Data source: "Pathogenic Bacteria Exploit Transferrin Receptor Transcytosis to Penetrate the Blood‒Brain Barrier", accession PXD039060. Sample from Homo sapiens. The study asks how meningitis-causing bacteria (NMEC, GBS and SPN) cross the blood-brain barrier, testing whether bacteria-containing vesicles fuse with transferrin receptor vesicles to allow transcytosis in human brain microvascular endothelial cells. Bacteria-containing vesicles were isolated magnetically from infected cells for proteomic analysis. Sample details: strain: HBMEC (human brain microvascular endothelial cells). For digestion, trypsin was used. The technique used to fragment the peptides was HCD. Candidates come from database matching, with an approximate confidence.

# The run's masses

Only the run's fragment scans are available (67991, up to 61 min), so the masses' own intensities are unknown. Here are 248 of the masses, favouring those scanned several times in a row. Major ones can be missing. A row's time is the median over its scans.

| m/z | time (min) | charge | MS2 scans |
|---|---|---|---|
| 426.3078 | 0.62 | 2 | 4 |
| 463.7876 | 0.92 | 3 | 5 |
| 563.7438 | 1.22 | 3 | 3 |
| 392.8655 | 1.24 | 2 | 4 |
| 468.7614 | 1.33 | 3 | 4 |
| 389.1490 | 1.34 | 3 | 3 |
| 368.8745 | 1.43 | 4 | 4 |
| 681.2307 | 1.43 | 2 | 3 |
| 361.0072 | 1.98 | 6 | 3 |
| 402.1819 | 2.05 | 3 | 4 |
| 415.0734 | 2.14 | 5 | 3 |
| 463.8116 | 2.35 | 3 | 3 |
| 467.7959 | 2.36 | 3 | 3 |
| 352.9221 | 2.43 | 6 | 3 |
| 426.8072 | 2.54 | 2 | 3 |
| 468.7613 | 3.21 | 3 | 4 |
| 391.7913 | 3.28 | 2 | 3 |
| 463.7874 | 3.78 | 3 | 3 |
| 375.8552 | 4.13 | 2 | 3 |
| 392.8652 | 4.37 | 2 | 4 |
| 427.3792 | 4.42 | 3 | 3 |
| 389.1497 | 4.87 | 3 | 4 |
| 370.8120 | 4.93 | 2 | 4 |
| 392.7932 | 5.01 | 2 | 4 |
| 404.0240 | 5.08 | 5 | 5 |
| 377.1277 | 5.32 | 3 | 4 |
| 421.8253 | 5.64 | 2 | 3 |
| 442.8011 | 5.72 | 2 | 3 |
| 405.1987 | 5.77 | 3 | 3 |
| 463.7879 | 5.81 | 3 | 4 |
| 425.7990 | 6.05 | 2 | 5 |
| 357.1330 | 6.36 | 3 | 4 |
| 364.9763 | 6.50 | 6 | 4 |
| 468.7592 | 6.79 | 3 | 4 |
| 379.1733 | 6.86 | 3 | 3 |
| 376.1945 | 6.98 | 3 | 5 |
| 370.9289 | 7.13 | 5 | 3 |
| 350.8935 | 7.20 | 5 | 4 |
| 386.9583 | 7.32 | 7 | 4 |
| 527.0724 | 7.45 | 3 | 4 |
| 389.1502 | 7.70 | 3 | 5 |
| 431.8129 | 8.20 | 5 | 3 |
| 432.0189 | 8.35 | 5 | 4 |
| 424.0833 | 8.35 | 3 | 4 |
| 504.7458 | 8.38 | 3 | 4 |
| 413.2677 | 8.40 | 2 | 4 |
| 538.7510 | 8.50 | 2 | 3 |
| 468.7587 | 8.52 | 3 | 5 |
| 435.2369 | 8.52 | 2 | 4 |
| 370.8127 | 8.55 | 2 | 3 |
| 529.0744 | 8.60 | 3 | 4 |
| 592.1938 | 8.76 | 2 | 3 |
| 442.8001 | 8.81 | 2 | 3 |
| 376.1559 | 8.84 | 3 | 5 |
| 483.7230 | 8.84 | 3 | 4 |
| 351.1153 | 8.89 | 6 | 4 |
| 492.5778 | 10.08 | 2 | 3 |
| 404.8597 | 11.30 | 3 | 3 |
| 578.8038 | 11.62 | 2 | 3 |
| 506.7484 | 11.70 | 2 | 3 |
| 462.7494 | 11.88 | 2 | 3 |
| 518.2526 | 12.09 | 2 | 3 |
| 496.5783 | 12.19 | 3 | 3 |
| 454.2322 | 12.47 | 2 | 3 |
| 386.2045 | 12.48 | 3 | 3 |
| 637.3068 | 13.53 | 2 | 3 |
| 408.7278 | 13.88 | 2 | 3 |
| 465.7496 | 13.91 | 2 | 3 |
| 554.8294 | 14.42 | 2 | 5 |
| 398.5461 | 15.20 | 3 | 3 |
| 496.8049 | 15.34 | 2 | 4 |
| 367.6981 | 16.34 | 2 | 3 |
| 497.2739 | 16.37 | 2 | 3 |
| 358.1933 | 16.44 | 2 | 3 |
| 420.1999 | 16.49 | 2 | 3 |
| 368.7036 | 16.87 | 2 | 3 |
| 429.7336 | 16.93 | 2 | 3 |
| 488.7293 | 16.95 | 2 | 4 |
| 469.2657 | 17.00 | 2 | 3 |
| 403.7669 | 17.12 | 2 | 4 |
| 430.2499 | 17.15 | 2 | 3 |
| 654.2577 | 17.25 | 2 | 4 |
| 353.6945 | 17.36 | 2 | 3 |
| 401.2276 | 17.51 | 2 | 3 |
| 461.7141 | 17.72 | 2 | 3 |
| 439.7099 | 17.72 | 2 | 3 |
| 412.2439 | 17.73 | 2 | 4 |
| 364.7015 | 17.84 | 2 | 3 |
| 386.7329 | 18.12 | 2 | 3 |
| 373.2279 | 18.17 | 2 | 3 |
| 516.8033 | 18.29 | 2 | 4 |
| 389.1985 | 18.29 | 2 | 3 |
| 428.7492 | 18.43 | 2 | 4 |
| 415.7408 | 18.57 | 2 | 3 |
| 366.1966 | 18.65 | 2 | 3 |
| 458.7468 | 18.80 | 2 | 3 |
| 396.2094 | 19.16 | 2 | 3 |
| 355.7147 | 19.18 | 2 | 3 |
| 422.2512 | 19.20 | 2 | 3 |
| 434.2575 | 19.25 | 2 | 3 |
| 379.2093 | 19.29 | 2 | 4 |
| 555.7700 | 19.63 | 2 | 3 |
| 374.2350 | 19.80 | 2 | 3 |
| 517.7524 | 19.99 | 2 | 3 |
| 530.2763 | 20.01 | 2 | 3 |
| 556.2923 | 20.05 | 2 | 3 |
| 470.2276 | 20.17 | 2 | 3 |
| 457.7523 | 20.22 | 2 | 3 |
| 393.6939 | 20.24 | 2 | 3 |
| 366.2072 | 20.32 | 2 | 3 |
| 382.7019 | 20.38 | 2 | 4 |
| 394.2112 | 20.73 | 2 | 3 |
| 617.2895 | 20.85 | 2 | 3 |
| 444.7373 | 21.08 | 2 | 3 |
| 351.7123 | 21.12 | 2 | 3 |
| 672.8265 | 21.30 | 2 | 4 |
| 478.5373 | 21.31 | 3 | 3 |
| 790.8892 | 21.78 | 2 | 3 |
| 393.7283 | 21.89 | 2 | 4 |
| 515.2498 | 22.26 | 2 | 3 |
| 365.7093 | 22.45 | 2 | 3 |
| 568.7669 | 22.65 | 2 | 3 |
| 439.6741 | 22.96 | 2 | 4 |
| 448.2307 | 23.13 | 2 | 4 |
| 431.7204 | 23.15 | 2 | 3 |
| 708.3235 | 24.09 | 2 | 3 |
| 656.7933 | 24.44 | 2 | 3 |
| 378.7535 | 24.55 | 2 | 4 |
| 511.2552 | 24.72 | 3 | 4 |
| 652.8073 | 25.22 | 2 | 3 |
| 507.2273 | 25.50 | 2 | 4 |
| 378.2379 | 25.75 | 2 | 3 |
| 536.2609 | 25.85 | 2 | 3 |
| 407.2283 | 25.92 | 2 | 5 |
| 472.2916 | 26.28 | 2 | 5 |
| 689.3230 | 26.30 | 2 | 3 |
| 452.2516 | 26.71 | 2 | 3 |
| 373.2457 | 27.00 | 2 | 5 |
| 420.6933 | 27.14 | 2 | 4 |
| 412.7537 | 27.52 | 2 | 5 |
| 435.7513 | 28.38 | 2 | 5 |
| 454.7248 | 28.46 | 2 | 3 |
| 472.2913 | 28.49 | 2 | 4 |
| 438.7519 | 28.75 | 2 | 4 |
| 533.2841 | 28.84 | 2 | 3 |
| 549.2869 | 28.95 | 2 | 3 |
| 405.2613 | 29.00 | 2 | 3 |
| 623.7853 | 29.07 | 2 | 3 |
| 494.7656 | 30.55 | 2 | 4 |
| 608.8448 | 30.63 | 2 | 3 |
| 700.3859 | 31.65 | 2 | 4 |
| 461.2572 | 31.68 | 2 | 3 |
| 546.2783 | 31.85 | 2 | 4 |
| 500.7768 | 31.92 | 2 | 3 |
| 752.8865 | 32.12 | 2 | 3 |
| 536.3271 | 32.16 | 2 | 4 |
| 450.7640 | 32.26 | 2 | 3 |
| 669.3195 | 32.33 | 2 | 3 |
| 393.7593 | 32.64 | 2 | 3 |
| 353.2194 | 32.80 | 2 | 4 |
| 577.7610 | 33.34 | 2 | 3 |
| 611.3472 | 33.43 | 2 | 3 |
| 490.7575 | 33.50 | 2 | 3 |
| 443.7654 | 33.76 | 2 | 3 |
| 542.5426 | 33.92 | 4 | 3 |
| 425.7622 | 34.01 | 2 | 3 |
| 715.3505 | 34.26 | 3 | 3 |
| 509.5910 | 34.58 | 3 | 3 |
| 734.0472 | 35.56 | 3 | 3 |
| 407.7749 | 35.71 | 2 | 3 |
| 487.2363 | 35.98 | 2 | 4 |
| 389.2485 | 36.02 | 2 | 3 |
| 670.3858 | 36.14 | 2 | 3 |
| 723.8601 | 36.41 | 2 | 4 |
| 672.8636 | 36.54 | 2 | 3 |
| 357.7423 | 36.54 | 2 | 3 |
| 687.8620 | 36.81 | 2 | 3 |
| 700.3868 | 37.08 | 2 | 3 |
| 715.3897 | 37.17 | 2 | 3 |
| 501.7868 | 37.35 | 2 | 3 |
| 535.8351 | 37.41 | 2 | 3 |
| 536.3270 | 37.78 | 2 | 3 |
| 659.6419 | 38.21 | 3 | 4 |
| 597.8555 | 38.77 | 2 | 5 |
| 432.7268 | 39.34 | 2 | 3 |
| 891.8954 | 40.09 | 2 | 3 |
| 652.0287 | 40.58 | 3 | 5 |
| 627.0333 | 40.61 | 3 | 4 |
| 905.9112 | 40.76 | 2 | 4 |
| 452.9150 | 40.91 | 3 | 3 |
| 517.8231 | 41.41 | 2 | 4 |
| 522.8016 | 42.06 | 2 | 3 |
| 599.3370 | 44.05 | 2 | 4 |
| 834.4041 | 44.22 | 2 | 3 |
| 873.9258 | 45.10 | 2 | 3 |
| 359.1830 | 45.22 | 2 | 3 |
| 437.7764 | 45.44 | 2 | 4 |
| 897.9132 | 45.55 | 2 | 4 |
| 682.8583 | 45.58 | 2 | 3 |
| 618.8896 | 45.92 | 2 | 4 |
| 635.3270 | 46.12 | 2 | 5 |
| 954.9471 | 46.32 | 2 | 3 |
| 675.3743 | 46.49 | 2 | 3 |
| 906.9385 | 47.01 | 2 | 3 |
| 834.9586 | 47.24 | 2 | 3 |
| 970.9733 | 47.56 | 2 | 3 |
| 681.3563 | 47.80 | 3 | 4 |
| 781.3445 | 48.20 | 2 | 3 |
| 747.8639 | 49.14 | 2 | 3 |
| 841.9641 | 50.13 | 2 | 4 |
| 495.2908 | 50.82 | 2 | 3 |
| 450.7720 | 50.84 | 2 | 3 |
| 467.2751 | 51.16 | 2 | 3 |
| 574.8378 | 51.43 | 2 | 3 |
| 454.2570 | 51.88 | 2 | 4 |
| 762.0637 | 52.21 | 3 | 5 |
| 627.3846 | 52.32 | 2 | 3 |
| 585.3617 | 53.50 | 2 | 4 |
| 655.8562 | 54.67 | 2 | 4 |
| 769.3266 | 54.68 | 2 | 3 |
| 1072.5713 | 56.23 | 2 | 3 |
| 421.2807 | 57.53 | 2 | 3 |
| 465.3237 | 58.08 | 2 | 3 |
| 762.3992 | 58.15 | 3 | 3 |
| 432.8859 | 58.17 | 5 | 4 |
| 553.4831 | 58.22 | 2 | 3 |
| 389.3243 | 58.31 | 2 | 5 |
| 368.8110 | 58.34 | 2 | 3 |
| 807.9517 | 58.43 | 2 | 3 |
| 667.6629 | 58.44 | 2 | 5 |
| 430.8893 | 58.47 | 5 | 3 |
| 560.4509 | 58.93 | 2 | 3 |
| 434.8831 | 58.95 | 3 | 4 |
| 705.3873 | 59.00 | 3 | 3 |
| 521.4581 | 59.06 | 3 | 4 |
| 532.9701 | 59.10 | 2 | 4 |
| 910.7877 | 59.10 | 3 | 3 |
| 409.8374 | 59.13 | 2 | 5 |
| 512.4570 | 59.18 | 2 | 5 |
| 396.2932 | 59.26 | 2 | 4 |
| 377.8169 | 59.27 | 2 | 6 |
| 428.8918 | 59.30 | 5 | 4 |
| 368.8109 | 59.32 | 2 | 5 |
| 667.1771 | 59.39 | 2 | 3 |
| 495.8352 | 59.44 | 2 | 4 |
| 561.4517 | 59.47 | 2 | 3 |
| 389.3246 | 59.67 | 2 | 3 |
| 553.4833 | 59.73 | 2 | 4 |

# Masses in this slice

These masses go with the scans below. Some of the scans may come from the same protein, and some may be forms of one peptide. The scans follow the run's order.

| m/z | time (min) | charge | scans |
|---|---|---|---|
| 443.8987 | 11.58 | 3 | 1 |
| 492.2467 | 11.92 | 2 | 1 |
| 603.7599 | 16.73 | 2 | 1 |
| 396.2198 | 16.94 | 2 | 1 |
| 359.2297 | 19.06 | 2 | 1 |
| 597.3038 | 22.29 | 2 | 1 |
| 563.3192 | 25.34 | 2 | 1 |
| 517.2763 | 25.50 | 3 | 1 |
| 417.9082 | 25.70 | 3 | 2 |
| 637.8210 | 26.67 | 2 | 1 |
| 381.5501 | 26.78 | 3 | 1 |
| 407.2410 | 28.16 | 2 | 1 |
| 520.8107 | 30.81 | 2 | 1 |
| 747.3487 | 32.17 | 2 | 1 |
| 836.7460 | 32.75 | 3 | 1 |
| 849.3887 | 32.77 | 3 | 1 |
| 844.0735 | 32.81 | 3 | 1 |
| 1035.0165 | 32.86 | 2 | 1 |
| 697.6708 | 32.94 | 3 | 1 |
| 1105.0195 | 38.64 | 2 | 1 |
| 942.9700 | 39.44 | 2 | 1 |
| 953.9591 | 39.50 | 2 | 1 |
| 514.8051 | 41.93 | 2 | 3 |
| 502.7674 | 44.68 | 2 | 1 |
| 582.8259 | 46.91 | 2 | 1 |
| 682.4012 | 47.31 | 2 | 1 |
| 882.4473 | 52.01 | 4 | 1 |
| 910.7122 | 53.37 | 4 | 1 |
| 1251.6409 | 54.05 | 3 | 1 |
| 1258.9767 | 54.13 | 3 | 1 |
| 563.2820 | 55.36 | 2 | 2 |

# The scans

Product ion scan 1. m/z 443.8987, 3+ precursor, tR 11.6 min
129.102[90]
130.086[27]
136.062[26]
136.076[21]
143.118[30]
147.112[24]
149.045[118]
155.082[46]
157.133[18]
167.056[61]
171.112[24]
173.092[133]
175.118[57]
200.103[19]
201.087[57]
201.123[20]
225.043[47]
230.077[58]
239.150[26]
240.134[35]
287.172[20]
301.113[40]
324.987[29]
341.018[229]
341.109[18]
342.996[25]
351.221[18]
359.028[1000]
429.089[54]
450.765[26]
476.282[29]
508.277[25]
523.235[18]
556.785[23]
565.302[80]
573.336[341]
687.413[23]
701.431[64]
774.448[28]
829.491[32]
Match: AENDAQKPSLTR (very high)
Annotation: 173.092 (a2+), 175.118 (y1+), 201.087 (b2+), 287.172 (y5++), 301.113 (NDA internal), 351.221 (y6++), 450.765 (y8++), 476.282 (y4+), 508.277 (y9++), 556.785 (y10-NH3++), 565.302 (y10++), 573.336 (y5+), 701.431 (y6+), 829.491 (y7+)

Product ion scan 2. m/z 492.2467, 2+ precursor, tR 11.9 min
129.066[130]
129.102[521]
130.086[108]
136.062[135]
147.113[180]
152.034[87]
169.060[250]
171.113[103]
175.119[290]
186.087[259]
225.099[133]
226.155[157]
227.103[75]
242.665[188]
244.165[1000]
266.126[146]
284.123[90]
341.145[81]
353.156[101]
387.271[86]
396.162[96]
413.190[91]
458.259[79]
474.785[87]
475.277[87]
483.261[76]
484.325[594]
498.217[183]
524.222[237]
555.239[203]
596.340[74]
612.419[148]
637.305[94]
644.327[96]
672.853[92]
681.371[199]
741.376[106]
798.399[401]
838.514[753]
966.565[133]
Match: GQGPGEVDPK (very high)
Annotation: 129.102 (y1-H2O+), 130.086 (y1-NH3+), 147.113 (y1+), 169.060 (b2-NH3+), 186.087 (b2+), 225.099 (b3-H2O+), 226.155 (y2-H2O+), 244.165 (y2+), 284.123 (PGE internal), 341.145 (GPGE internal), 458.259 (y4+), 498.217 (PGEVD internal), 644.327 (y6+), 741.376 (y7+), 798.399 (y8+)

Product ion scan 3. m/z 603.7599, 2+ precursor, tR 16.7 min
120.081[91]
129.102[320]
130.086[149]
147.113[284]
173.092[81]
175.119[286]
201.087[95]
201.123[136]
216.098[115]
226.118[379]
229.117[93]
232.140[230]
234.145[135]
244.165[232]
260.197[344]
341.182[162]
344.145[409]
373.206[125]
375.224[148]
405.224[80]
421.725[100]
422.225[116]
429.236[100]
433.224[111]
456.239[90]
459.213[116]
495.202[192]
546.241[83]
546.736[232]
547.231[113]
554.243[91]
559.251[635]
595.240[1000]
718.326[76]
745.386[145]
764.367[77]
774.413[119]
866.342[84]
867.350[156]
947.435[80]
Match: EMEVEESPEK (high)
Annotation: 129.102 (y1-H2O+), 130.086 (y1-NH3+), 147.113 (y1+), 373.206 (y3+), 595.240 (parent-NH3++), 718.326 (y6+)

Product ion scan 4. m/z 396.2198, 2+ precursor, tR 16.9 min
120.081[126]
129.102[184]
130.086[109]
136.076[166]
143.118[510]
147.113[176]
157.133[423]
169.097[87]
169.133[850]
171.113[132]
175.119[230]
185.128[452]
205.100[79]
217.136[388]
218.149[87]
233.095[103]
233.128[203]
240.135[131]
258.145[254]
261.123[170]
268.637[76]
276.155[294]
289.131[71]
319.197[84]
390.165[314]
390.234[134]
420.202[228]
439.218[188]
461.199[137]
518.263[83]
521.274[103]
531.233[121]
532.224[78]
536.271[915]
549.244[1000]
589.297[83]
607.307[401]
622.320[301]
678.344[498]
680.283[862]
Match: LAM[Oxidation]ELAK (very high)
Annotation: 129.102 (y1-H2O+), 130.086 (y1-NH3+), 147.113 (y1+), 157.133 (a2+), 185.128 (b2+), 218.149 (y2+), 390.165 (M[Oxidation]EL internal), 461.199 (b4+), 589.297 (y5-H2O+), 607.307 (y5+), 678.344 (y6+)

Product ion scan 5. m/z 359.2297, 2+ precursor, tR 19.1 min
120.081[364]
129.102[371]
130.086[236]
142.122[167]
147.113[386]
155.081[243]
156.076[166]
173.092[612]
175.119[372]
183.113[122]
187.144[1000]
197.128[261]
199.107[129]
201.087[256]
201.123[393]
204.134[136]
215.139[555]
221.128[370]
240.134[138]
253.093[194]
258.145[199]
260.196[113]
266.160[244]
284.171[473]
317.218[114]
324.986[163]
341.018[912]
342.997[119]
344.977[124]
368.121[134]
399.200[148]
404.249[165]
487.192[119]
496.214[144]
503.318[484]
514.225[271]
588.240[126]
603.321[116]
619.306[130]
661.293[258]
Match: TLVSGLK (high); or TLVSGIK (very low)
I/L variants: identical fragment masses.
Annotation for the first candidate: 129.102 (y1-H2O+), 130.086 (y1-NH3+), 147.113 (y1+), 187.144 (a2+), 197.128 (b2-H2O+), 215.139 (b2+), 240.134 (SGL-H2O internal), 258.145 (SGL internal), 260.196 (y2+), 317.218 (y3+), 404.249 (y4+), 503.318 (y5+)

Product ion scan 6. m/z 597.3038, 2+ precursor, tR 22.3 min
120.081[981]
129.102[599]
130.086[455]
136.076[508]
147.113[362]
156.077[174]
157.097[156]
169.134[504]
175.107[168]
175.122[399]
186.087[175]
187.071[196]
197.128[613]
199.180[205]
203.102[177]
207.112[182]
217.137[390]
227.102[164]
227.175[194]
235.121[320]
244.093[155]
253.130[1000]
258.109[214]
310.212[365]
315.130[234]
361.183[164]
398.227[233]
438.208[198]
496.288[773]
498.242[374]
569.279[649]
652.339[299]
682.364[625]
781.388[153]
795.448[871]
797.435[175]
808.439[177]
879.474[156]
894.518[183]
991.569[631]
Match: AGGEAGVTLGQPH (very high)
Annotation: 156.077 (y1+), 186.087 (b3+), 235.121 (y2-H2O+), 253.130 (y2+), 315.130 (b4+), 438.208 (y4+), 652.339 (y6+), 808.439 (y8+), 879.474 (y9+)

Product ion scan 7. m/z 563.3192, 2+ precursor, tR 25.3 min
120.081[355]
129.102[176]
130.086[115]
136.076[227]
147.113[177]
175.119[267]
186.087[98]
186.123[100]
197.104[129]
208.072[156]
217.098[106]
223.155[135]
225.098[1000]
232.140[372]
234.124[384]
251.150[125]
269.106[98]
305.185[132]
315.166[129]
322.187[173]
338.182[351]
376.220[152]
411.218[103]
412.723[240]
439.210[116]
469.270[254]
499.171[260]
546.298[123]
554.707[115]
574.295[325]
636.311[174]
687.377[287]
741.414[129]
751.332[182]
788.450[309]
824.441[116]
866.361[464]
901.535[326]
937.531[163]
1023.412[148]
Match: LHSAELQLSK (low)
Annotation: 129.102 (y1-H2O+), 130.086 (y1-NH3+), 147.113 (y1+), 223.155 (a2+), 251.150 (b2+), 338.182 (b3+), 788.450 (y7+)

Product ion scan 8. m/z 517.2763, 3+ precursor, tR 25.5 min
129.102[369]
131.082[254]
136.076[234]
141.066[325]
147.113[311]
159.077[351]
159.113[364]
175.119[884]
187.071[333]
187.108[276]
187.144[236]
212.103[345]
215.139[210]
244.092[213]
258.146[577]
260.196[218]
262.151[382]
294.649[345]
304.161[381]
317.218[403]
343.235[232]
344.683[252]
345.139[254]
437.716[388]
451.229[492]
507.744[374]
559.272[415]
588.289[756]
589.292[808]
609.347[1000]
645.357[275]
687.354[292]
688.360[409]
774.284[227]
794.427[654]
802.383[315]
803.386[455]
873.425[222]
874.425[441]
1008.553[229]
Relative to scan 6, the neutral mass is about 356.21 Da heavier. Moved by the same mass: that scan's y2+ to 609.347 (y5+ here), y4+ to 794.427 (y7+ here), y6+ to 1008.553 (y9+ here).
Match: AGGEAGVTLGQPHLSR (high)
Annotation: 175.119 (y1+), 244.092 (GGE internal), 258.146 (GVT internal), 262.151 (y2+), 588.289 (b13++), 609.347 (y5+), 794.427 (y7+), 1008.553 (y9+)

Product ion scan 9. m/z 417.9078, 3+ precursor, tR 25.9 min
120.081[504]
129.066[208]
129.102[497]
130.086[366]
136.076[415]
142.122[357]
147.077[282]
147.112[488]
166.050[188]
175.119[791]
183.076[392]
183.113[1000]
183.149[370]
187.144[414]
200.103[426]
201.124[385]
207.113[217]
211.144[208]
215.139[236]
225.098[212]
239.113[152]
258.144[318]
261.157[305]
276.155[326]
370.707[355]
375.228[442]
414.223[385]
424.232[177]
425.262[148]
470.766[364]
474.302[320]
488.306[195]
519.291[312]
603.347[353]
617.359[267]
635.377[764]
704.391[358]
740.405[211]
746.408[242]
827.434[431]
Match: LTPLSHEVISR (very high)
Annotation: 175.119 (y1+), 187.144 (a2+), 215.139 (b2+), 370.707 (y6++), 414.223 (y7++), 470.766 (y8++), 474.302 (y4+), 519.291 (y9++), 603.347 (y5+), 740.405 (y6+), 827.434 (y7+)

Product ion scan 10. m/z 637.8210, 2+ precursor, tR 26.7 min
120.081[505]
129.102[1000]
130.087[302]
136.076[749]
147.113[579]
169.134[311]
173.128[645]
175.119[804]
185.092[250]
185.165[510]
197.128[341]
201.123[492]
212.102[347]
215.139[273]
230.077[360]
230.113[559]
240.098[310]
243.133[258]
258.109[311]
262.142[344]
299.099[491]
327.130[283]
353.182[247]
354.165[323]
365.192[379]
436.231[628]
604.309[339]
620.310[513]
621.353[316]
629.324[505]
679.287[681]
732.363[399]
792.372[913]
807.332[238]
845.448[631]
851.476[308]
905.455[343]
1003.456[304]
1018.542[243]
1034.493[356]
Match: NDSILQATEQR (very high)
Annotation: 175.119 (y1+), 230.077 (b2+), 299.099 (b3-H2O+), 604.309 (y5+), 732.363 (y6+), 845.448 (y7+)

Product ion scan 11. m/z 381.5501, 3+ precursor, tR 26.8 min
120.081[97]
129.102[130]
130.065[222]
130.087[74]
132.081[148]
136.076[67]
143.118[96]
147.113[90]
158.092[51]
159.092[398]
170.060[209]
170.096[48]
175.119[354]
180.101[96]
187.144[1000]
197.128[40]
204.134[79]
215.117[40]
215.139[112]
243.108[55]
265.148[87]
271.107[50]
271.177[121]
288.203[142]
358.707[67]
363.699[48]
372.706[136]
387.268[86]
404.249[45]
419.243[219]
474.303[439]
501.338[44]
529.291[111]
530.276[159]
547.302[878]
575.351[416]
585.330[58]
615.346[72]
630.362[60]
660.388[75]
Match: VAGNFHITVGK (high)
Annotation: 120.081 (F immonium), 129.102 (y1-H2O+), 130.087 (y1-NH3+), 143.118 (a2+), 147.113 (y1+), 204.134 (y2+), 404.249 (y4+)

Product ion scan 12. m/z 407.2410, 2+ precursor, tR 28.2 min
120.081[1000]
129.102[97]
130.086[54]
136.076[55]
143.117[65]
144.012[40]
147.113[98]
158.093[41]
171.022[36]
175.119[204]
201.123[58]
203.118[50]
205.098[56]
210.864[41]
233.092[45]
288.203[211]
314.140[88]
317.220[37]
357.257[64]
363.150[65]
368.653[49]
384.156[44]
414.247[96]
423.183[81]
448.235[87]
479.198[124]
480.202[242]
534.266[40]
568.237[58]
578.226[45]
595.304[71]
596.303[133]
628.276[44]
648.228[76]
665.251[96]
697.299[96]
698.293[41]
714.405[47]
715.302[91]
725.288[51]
Match: VEDLPLK (moderate); or VDLEPLK (very low)
More than one peptide fits the precursor and some of the fragments.
Annotation for the first candidate: 129.102 (y1-H2O+), 130.086 (y1-NH3+), 147.113 (y1+), 201.123 (a2+), 357.257 (y3+), 714.405 (y6+)

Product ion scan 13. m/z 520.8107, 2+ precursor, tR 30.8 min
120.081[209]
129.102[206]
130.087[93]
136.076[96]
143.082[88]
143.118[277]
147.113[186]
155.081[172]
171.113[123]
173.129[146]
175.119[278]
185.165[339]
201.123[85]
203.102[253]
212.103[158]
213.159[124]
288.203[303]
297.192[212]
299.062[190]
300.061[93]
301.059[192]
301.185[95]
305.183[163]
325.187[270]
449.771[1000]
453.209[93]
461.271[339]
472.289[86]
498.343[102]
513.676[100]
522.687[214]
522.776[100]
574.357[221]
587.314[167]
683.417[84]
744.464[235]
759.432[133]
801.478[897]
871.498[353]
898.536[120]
Match: AAPGGLIGVGTK (very high)
Annotation: 129.102 (y1-H2O+), 130.087 (y1-NH3+), 143.082 (b2+), 147.113 (y1+), 212.103 (PGG internal), 305.183 (y3+), 325.187 (PGGL internal), 449.771 (y10++), 461.271 (y5+), 574.357 (y6+), 744.464 (y8+), 801.478 (y9+), 898.536 (y10+)

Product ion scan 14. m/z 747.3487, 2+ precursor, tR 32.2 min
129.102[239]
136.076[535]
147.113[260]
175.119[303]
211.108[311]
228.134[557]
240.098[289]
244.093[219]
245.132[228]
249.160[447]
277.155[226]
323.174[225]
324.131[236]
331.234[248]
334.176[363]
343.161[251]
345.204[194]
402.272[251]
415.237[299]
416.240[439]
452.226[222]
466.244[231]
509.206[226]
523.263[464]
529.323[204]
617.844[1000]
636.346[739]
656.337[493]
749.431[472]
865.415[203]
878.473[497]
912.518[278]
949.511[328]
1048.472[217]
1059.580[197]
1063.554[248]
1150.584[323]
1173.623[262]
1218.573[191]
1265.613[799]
Match: EQEELNDAVGFSR (high)
Annotation: 175.119 (y1+), 240.098 (b2-H2O+), 466.244 (y4+), 636.346 (y6+), 865.415 (y8+), 1218.573 (y11-H2O+)
Probable co-eluting peptide: VQDSNAEILANYR (2+, m/z 746.88): 228.134 (b2+), 343.161 (b3+), 452.226 (y3+), 523.263 (y4+), 749.431 (y6+), 878.473 (y7+), 949.511 (y8+), 1063.554 (y9+), 1150.584 (y10+), 1265.613 (y11+)

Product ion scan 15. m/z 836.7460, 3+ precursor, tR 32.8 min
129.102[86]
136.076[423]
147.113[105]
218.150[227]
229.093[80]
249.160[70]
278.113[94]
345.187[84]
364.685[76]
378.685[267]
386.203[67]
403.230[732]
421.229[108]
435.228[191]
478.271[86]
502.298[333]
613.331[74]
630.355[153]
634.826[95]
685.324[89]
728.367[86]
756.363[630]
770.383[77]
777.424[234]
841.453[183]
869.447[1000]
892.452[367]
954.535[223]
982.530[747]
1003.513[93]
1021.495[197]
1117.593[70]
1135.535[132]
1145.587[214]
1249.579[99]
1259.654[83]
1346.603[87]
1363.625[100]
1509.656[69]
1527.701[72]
Match: TSRPENAIIYNNNEDFQVGQAK (very high)
Annotation: 129.102 (y1-H2O+), 136.076 (Y immonium), 147.113 (y1+), 218.150 (y2+), 229.093 (NN internal), 278.113 (YN internal), 345.187 (b3+), 378.685 (b7++), 386.203 (y4-NH3+), 403.230 (y4+), 435.228 (b8++), 502.298 (y5+), 613.331 (y6-NH3+), 630.355 (y6+), 685.324 (b6+), 728.367 (a7+), 756.363 (b7+), 777.424 (y7+), 841.453 (a8+), 869.447 (b8+), 892.452 (y8+), 954.535 (a9+), 982.530 (b9+), 1021.495 (y9+), 1117.593 (a10+), 1135.535 (y10+), 1145.587 (b10+), 1249.579 (y11+), 1346.603 (y12-NH3+), 1363.625 (y12+), 1509.656 (y13-NH3+)

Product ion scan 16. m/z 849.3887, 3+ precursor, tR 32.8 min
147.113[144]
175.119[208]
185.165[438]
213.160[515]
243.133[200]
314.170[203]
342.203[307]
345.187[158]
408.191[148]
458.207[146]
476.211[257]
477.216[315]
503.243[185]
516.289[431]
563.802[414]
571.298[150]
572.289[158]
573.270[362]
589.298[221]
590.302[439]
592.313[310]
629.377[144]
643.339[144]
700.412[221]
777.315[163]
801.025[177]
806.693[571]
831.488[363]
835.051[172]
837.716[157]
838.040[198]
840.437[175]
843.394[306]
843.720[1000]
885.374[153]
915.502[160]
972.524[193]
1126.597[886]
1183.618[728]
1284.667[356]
Match: unknown

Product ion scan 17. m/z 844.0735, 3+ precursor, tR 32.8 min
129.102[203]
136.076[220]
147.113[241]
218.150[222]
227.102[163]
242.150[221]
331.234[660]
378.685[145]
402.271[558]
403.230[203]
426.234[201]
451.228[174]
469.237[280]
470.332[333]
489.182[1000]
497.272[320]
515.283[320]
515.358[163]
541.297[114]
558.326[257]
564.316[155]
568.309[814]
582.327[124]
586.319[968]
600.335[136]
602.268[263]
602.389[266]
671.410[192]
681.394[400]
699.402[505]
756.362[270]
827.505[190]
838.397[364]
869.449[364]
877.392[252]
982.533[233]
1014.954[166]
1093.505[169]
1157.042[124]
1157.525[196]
Match: TSRPENAIIYNNNEDFQVGQAK with a sodium ion in place of a proton (+21.982 Da) (unlocalised) (low)
Annotation: 129.102 (y1-H2O+), 136.076 (Y immonium), 147.113 (y1+), 218.150 (y2+), 378.685 (b7++), 403.230 (y4+), 756.362 (b7+), 838.397 (parent-NH3+++), 869.449 (b8+), 877.392 (b15++), 982.533 (b9+), 1014.954 (b17++), 1093.505 (y19++), 1157.525 (y10+)

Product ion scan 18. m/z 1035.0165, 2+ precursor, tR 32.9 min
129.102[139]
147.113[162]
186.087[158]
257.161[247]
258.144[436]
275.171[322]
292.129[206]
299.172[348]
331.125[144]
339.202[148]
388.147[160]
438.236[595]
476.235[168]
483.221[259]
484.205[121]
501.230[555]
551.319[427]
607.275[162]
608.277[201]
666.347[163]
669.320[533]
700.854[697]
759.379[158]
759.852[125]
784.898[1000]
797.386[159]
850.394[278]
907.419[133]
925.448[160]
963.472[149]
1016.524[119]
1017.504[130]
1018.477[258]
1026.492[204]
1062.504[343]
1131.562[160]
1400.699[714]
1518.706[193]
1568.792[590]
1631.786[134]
Match: LGQSDPAPLQHQMDIYQK (very high)
Annotation: 129.102 (y1-H2O+), 147.113 (y1+), 186.087 (GQ internal), 257.161 (y2-H2O+), 258.144 (y2-NH3+), 275.171 (y2+), 292.129 (YQ internal), 299.172 (b3+), 331.125 (QSD internal), 339.202 (PLQ internal), 388.147 (GQSD internal), 438.236 (y3+), 483.221 (b5-H2O+), 484.205 (b5-NH3+), 501.230 (b5+), 551.319 (y4+), 666.347 (y5+), 669.320 (b7+), 700.854 (y11++), 759.852 (b14++), 784.898 (y13++), 797.386 (y6+), 925.448 (y7+), 1026.492 (parent-NH3++), 1062.504 (y8+), 1400.699 (y11+), 1518.706 (b14+), 1568.792 (y13+), 1631.786 (b15+)

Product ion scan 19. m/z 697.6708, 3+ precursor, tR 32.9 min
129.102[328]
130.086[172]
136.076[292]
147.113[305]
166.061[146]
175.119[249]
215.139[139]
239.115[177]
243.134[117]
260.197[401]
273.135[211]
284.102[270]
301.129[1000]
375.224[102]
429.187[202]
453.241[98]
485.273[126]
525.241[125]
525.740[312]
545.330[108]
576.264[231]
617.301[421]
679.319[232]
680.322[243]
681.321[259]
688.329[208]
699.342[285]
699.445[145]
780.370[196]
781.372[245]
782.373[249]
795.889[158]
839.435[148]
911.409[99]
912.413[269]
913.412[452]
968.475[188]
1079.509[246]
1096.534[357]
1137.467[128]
Match: no reliable match

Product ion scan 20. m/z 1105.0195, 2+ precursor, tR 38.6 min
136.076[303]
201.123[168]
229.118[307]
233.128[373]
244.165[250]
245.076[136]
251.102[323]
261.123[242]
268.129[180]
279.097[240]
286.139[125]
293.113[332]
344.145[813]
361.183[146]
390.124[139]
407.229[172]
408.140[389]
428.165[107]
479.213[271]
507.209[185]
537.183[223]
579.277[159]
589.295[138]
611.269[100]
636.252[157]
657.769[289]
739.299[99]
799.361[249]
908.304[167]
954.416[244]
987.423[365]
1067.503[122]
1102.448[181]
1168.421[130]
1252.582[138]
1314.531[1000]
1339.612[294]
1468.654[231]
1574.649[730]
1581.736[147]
Match: PSTVNELESGQISYDEVGER (high)
Annotation: 136.076 (Y immonium), 268.129 (b3-H2O+), 286.139 (b3+), 344.145 (DEV internal), 361.183 (y3+), 408.140 (YDE internal), 479.213 (ISYD internal), 507.209 (YDEV internal), 589.295 (y5+), 611.269 (b6-NH3+), 954.416 (y8+), 1067.503 (y9+), 1252.582 (y11+), 1339.612 (y12+), 1468.654 (y13+), 1581.736 (y14+)

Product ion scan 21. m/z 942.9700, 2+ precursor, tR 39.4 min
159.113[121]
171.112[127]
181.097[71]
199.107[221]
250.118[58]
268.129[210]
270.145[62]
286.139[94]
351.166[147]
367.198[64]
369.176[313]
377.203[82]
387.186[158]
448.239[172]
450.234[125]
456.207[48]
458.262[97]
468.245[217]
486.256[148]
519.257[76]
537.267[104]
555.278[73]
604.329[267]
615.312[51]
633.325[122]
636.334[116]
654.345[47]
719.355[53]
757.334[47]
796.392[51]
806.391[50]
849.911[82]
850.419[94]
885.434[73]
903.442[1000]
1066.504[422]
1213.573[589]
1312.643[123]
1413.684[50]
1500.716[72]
Match: SVPTSTVFYPSDGVATEK (very high)
Annotation: 159.113 (a2+), 171.112 (VA internal), 181.097 (PT-H2O internal), 199.107 (PT internal), 268.129 (PTS-H2O internal), 286.139 (PTS internal), 367.198 (b4-H2O+), 377.203 (y3+), 387.186 (PTST internal), 448.239 (y4+), 456.207 (PSDGV internal), 486.256 (PTSTV internal), 555.278 (b6-H2O+), 604.329 (y6+), 633.325 (PTSTVF internal), 654.345 (b7-H2O+), 719.355 (y7+), 806.391 (y8+), 849.911 (y16++), 850.419 (y16++ isotope), 885.434 (y9-H2O+), 903.442 (y9+), 1066.504 (y10+), 1213.573 (y11+), 1312.643 (y12+), 1413.684 (y13+), 1500.716 (y14+)

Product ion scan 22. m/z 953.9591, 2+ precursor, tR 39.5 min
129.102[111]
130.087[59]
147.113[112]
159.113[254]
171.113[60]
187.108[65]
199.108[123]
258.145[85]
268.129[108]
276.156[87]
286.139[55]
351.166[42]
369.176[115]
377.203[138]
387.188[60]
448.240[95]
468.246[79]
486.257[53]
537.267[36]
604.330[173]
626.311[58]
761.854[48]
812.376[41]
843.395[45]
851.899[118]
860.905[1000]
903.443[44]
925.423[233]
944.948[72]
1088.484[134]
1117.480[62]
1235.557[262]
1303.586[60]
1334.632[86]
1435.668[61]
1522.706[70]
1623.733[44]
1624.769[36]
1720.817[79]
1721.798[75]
Compared with scan 21, this peptide measures about 21.98 Da heavier. Shared peaks include that scan's y3+, y4+ and y6+. Moved by the same mass: scan 21's y9+ to 925.423, y10+ to 1088.484, y11+ to 1235.557, y12+ to 1334.632, y13+ to 1435.668.
Match: SVPTSTVFYPSDGVATEK with a sodium ion in place of a proton (+21.982 Da); the site is not settled (high)
Annotation: 129.102 (y1-H2O+), 130.087 (y1-NH3+), 147.113 (y1+), 159.113 (a2+), 171.113 (VA internal), 187.108 (b2+), 199.108 (PT internal), 258.145 (y2-H2O+), 268.129 (PTS-H2O internal), 276.156 (y2+), 286.139 (PTS internal), 377.203 (y3+), 387.188 (PTST internal), 448.240 (y4+), 486.257 (PTSTV internal), 604.330 (y6+), 761.854 (y14++), 812.376 (y15++), 851.899 (y16-H2O++), 860.905 (y16++), 925.423 (y9+), 944.948 (parent-H2O++), 1088.484 (y10+), 1235.557 (y11+), 1303.586 (b12+), 1334.632 (y12+), 1435.668 (y13+), 1522.706 (y14+), 1720.817 (y16+)

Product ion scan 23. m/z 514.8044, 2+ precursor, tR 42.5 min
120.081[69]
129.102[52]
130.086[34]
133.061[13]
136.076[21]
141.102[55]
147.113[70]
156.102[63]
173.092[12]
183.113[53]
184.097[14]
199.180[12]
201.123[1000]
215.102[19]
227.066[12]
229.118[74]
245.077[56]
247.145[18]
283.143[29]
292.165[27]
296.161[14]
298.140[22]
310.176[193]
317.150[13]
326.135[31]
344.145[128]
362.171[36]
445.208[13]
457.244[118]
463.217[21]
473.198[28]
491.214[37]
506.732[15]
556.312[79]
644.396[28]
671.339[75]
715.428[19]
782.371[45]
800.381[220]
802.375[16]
Match: EALAAAELLK (moderate)
Annotation: 129.102 (y1-H2O+), 130.086 (y1-NH3+), 147.113 (y1+), 173.092 (a2+), 296.161 (b3-H2O+), 644.396 (y6+), 715.428 (y7+)

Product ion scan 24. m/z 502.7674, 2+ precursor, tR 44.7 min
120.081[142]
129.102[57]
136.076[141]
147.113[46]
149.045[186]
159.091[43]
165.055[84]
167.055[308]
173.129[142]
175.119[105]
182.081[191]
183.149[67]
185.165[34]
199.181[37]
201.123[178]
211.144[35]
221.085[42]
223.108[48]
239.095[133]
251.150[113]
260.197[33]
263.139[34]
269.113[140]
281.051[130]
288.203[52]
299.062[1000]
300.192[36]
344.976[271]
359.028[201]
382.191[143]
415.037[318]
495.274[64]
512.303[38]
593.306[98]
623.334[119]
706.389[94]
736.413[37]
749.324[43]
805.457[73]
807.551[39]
Match: LHMLQISY (very high)
Annotation: 136.076 (Y immonium), 182.081 (y1+), 251.150 (b2+), 269.113 (y2+), 382.191 (b3+), 495.274 (b4+), 623.334 (b5+), 736.413 (b6+)

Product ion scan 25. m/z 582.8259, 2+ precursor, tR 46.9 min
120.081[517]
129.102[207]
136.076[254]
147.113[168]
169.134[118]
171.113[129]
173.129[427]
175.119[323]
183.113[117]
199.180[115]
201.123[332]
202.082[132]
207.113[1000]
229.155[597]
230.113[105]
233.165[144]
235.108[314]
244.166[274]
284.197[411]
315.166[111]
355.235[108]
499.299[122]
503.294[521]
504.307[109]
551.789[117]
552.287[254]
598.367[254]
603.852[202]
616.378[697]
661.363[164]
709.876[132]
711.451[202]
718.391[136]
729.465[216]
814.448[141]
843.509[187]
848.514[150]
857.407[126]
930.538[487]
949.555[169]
Match: SFSNLITNLR (very high)
Annotation: 120.081 (F immonium), 175.119 (y1+), 202.082 (SN internal), 207.113 (a2+), 235.108 (b2+), 315.166 (SNL internal), 503.294 (y4+), 598.367 (y5-H2O+), 616.378 (y5+), 711.451 (y6-H2O+), 729.465 (y6+), 843.509 (y7+), 930.538 (y8+)

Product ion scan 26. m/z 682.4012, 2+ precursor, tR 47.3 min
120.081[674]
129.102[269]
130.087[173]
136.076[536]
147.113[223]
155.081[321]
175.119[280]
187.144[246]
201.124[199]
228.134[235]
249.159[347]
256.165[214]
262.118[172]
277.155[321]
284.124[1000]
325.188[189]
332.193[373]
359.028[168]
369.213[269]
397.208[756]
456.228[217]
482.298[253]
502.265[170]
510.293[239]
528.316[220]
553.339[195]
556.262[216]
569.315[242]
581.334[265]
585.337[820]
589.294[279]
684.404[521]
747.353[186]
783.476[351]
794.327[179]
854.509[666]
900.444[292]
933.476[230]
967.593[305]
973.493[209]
Match: PGELLAVVGPVGAGK (very high)
Annotation: 129.102 (y1-H2O+), 130.087 (y1-NH3+), 147.113 (y1+), 155.081 (b2+), 228.134 (VGA internal), 256.165 (VVG internal), 284.124 (b3+), 325.188 (PVGA internal), 332.193 (y4+), 369.213 (a4+), 397.208 (b4+), 482.298 (a5+), 510.293 (b5+), 528.316 (y6+), 553.339 (a6+), 581.334 (b6+), 585.337 (y7+), 684.404 (y8+), 783.476 (y9+), 854.509 (y10+), 967.593 (y11+)

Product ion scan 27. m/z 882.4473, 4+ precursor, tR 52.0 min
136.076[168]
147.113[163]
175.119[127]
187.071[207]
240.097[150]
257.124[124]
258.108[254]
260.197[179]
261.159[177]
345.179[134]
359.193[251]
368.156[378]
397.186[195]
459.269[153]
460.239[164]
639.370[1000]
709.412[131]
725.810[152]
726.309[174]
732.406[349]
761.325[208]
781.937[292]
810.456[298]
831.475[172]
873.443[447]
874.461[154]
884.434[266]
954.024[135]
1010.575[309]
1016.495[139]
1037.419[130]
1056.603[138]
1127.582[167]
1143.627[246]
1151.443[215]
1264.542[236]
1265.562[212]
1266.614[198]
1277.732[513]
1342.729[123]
Match: TVEDHYYEGGIGEAVSSAVVGEPGITVTHLAVNR (high)
Annotation: 136.076 (Y immonium), 175.119 (y1+), 187.071 (EG internal), 240.097 (GEA-H2O internal), 258.108 (GEA internal), 345.179 (AVSS internal), 459.269 (y4+), 639.370 (y12++), 709.412 (y6+), 725.810 (b13++), 726.309 (b13++ isotope), 732.406 (y14++), 761.325 (b14++), 781.937 (y15++), 810.456 (y7+), 831.475 (y16++), 954.024 (y19++), 1010.575 (y9+), 1037.419 (b8+), 1264.542 (b11+), 1277.732 (y12+)

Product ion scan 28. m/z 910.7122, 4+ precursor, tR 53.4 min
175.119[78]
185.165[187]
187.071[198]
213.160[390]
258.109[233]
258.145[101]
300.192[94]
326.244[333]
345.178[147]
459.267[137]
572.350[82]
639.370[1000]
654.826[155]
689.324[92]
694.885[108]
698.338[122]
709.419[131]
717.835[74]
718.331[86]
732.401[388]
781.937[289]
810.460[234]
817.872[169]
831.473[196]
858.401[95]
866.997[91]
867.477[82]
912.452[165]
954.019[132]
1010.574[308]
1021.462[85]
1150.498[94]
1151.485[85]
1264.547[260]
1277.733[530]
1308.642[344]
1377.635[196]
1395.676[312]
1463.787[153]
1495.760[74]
Against scan 27, this peptide measures about 113.06 Da heavier. The peaks in common include scan 27's y7+, y9+, y12+, y12++, y14++, y15++, y16++ and y19++. Moved by the same mass, divided by the ion's charge: that scan's b8+ to 1150.498 (b9+ here), b14++ to 817.872 (b15++ here).
Match: LTVEDHYYEGGIGEAVSSAVVGEPGITVTHLAVNR (very high)
Annotation: 175.119 (y1+), 187.071 (EG internal), 258.109 (GEA internal), 258.145 (AVS internal), 345.178 (AVSS internal), 459.267 (y4+), 572.350 (y5+), 639.370 (y12++), 689.324 (b12++), 694.885 (y13-H2O++), 709.419 (y6+), 717.835 (b13++), 718.331 (b13++ isotope), 732.401 (y14++), 781.937 (y15++), 810.460 (y7+), 817.872 (b15++), 831.473 (y16++), 858.401 (b7+), 866.997 (y17++), 954.019 (y19++), 1010.574 (y9+), 1021.462 (b8+), 1150.498 (b9+), 1264.547 (b11+), 1277.733 (y12+), 1377.635 (b12+), 1463.787 (y14+)

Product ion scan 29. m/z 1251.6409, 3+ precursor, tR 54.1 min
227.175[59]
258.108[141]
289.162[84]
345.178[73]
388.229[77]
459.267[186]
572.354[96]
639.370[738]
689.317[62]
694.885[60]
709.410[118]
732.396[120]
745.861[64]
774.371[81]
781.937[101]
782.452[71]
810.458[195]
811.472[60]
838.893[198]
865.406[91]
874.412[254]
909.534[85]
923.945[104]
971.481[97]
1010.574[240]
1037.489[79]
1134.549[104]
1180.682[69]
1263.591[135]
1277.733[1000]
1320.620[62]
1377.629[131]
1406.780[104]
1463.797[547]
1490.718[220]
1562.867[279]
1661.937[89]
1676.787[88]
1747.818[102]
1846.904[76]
Compared with scan 28, the neutral mass is about 113.08 Da heavier. The peaks in common include scan 28's y6+, y7+, y9+, y12+, y12++, y14+, y14++ and y15++. Shifted by that mass: scan 28's b7+ to 971.481 (b8+ here), b8+ to 1134.549 (b9+ here), b9+ to 1263.591 (b10+ here), b11+ to 1377.629 (b12+ here), b12+ to 1490.718 (b13+ here).
Match: ILTVEDHYYEGGIGEAVSSAVVGEPGITVTHLAVNR (very high)
Annotation: 227.175 (b2+), 258.108 (GEA internal), 289.162 (y2+), 345.178 (AVSS internal), 388.229 (y3+), 459.267 (y4+), 572.354 (y5+), 639.370 (y12++), 689.317 (b12++), 694.885 (y13-H2O++), 709.410 (y6+), 732.396 (y14++), 745.861 (b13++), 774.371 (b14++), 781.937 (y15++), 810.458 (y7+), 838.893 (b15++), 865.406 (b16-H2O++), 874.412 (b16++), 909.534 (y8+), 923.945 (b17++), 971.481 (b8+), 1010.574 (y9+), 1037.489 (b20-H2O++), 1134.549 (b9+), 1180.682 (y11+), 1263.591 (b10+), 1277.733 (y12+), 1320.620 (b11+), 1377.629 (b12+), 1406.780 (y13+), 1463.797 (y14+), 1490.718 (b13+), 1562.867 (y15+), 1661.937 (y16+), 1676.787 (b15+), 1747.818 (b16+)

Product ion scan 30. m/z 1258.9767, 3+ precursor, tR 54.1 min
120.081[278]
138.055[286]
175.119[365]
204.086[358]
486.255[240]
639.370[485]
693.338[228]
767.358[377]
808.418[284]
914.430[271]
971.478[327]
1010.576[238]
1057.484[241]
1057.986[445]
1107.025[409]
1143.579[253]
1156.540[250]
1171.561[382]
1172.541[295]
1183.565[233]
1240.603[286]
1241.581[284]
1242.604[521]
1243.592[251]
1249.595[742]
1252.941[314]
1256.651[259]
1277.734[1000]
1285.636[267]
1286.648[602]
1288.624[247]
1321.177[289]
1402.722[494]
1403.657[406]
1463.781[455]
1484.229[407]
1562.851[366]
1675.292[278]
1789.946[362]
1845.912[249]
Match: ILTVEDHYYEGGIGEAVSSAVVGEPGITVTHLAVNR with a sodium ion in place of a proton (+21.982 Da) (unlocalised) (low)
Annotation: 175.119 (y1+), 639.370 (y12++), 808.418 (b7+), 971.478 (b8+), 1010.576 (y9+), 1057.484 (b20++), 1057.986 (b20++ isotope), 1107.025 (b21++), 1156.540 (b22++), 1240.603 (b24-H2O++), 1249.595 (b24++), 1252.941 (parent-H2O+++), 1256.651 (y26++), 1277.734 (y12+), 1321.177 (y27++), 1402.722 (y28++), 1463.781 (y14+), 1484.229 (y29++), 1562.851 (y15+)

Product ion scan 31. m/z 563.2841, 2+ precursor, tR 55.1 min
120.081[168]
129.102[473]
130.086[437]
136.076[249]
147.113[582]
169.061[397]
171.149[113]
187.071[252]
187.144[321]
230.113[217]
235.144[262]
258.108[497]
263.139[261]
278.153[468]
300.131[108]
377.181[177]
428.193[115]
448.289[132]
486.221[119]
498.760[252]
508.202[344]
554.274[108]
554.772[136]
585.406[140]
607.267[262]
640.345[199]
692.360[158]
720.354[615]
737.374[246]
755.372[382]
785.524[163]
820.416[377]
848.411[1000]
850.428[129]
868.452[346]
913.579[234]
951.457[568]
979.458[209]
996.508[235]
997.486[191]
Match: DAIKYEQMK (high)
Annotation: 129.102 (y1-H2O+), 130.086 (y1-NH3+), 136.076 (Y immonium), 147.113 (y1+), 169.061 (b2-H2O+), 187.071 (b2+), 278.153 (y2+), 554.274 (parent-H2O++), 554.772 (parent-NH3++), 692.360 (a6+), 720.354 (b6+), 820.416 (a7+), 848.411 (b7+), 951.457 (a8+), 979.458 (b8+)

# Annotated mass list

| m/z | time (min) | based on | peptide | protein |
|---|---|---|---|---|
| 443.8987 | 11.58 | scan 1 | AENDAQKPSLTR | ABCC4 |
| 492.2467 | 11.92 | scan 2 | GQGPGEVDPK | NDUFB7 |
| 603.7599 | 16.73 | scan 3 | EMEVEESPEK | FNBP4 |
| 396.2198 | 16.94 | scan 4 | LAM[Oxidation]ELAK | MNS1 |
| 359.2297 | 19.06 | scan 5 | TLVSGLK | TTN (or a close relative) |
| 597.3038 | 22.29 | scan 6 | AGGEAGVTLGQPH | EIF2S3 (or a close relative) |
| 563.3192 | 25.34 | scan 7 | LHSAELQLSK (only a guess) | TTN, if the peptide is right |
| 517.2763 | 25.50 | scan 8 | AGGEAGVTLGQPHLSR | EIF2S3 (or a close relative) |
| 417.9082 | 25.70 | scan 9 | LTPLSHEVISR | EIF2S3 (or a close relative) |
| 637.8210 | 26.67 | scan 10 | NDSILQATEQR | DSP |
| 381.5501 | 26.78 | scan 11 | VAGNFHITVGK | ERGIC2 |
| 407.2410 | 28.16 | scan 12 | VEDLPLK (uncertain) | PCM1, if the peptide is right |
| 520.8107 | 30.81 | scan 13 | AAPGGLIGVGTK | EIF2S3 (or a close relative) |
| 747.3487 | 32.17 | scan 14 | EQEELNDAVGFSR | PARN |
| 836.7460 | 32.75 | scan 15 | TSRPENAIIYNNNEDFQVGQAK | TKT |
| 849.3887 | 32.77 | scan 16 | unassigned | - |
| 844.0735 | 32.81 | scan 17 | TSRPENAIIYNNNEDFQVGQAK with a sodium ion in place of a proton (+21.982 Da); the site is not settled (only a guess) | TKT, if the peptide is right |
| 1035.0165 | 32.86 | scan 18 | LGQSDPAPLQHQMDIYQK | TKT |
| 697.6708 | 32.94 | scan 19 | unassigned | - |
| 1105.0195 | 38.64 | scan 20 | PSTVNELESGQISYDEVGER | DSP |
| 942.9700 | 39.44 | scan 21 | SVPTSTVFYPSDGVATEK | TKT |
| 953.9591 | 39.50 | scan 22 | SVPTSTVFYPSDGVATEK, carrying a sodium ion in place of a proton (+21.982 Da) at an undetermined site | TKT |
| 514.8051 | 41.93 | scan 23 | EALAAAELLK (uncertain) | TKT, if the peptide is right |
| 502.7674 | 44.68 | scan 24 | LHMLQISY | PROCR |
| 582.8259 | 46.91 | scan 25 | SFSNLITNLR | ABCC4 |
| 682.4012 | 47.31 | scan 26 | PGELLAVVGPVGAGK | ABCC4 |
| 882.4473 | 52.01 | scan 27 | TVEDHYYEGGIGEAVSSAVVGEPGITVTHLAVNR | TKT |
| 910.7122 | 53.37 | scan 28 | LTVEDHYYEGGIGEAVSSAVVGEPGITVTHLAVNR | TKT |
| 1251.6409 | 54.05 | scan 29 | ILTVEDHYYEGGIGEAVSSAVVGEPGITVTHLAVNR | TKT |
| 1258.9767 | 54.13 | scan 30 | ILTVEDHYYEGGIGEAVSSAVVGEPGITVTHLAVNR + a sodium ion in place of a proton (+21.982 Da) (site open) (only a guess) | TKT, if the peptide is right |
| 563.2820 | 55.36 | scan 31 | DAIKYEQMK | MNS1 |

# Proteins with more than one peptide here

- Scans 1, 25 and 26: 3 peptides of ATP-binding cassette sub-family C member 4 (ABCC4, O15439). These scans cover residues 71-82, 294-303 and 437-451 of its 1325 residues.
- Scans 4 and 31: 2 peptides of Meiosis-specific nuclear structural protein 1 (MNS1, Q8NEH6). These scans cover residues 93-99 and 145-153 of its 495 residues.
- Scans 6, 8, 9 and 13: 4 peptides of Eukaryotic translation initiation factor 2 subunit 3 (EIF2S3, P41091). These scans cover residues 2-17, 28-38 and 331-342 of its 472 residues. Each could also come from a close relative.
- Scans 10 and 20: 2 peptides of Desmoplakin (DSP, P15924). These scans cover residues 1257-1267 and 2230-2249 of its 2871 residues.
- Scans 15, 18, 21, 22, 27, 28 and 29: 6 peptides of Transketolase (TKT, P29401). These scans cover residues 187-204, 439-456, 472-493 and 556-591 of its 623 residues. Scans 17, 23 and 30 may belong here too.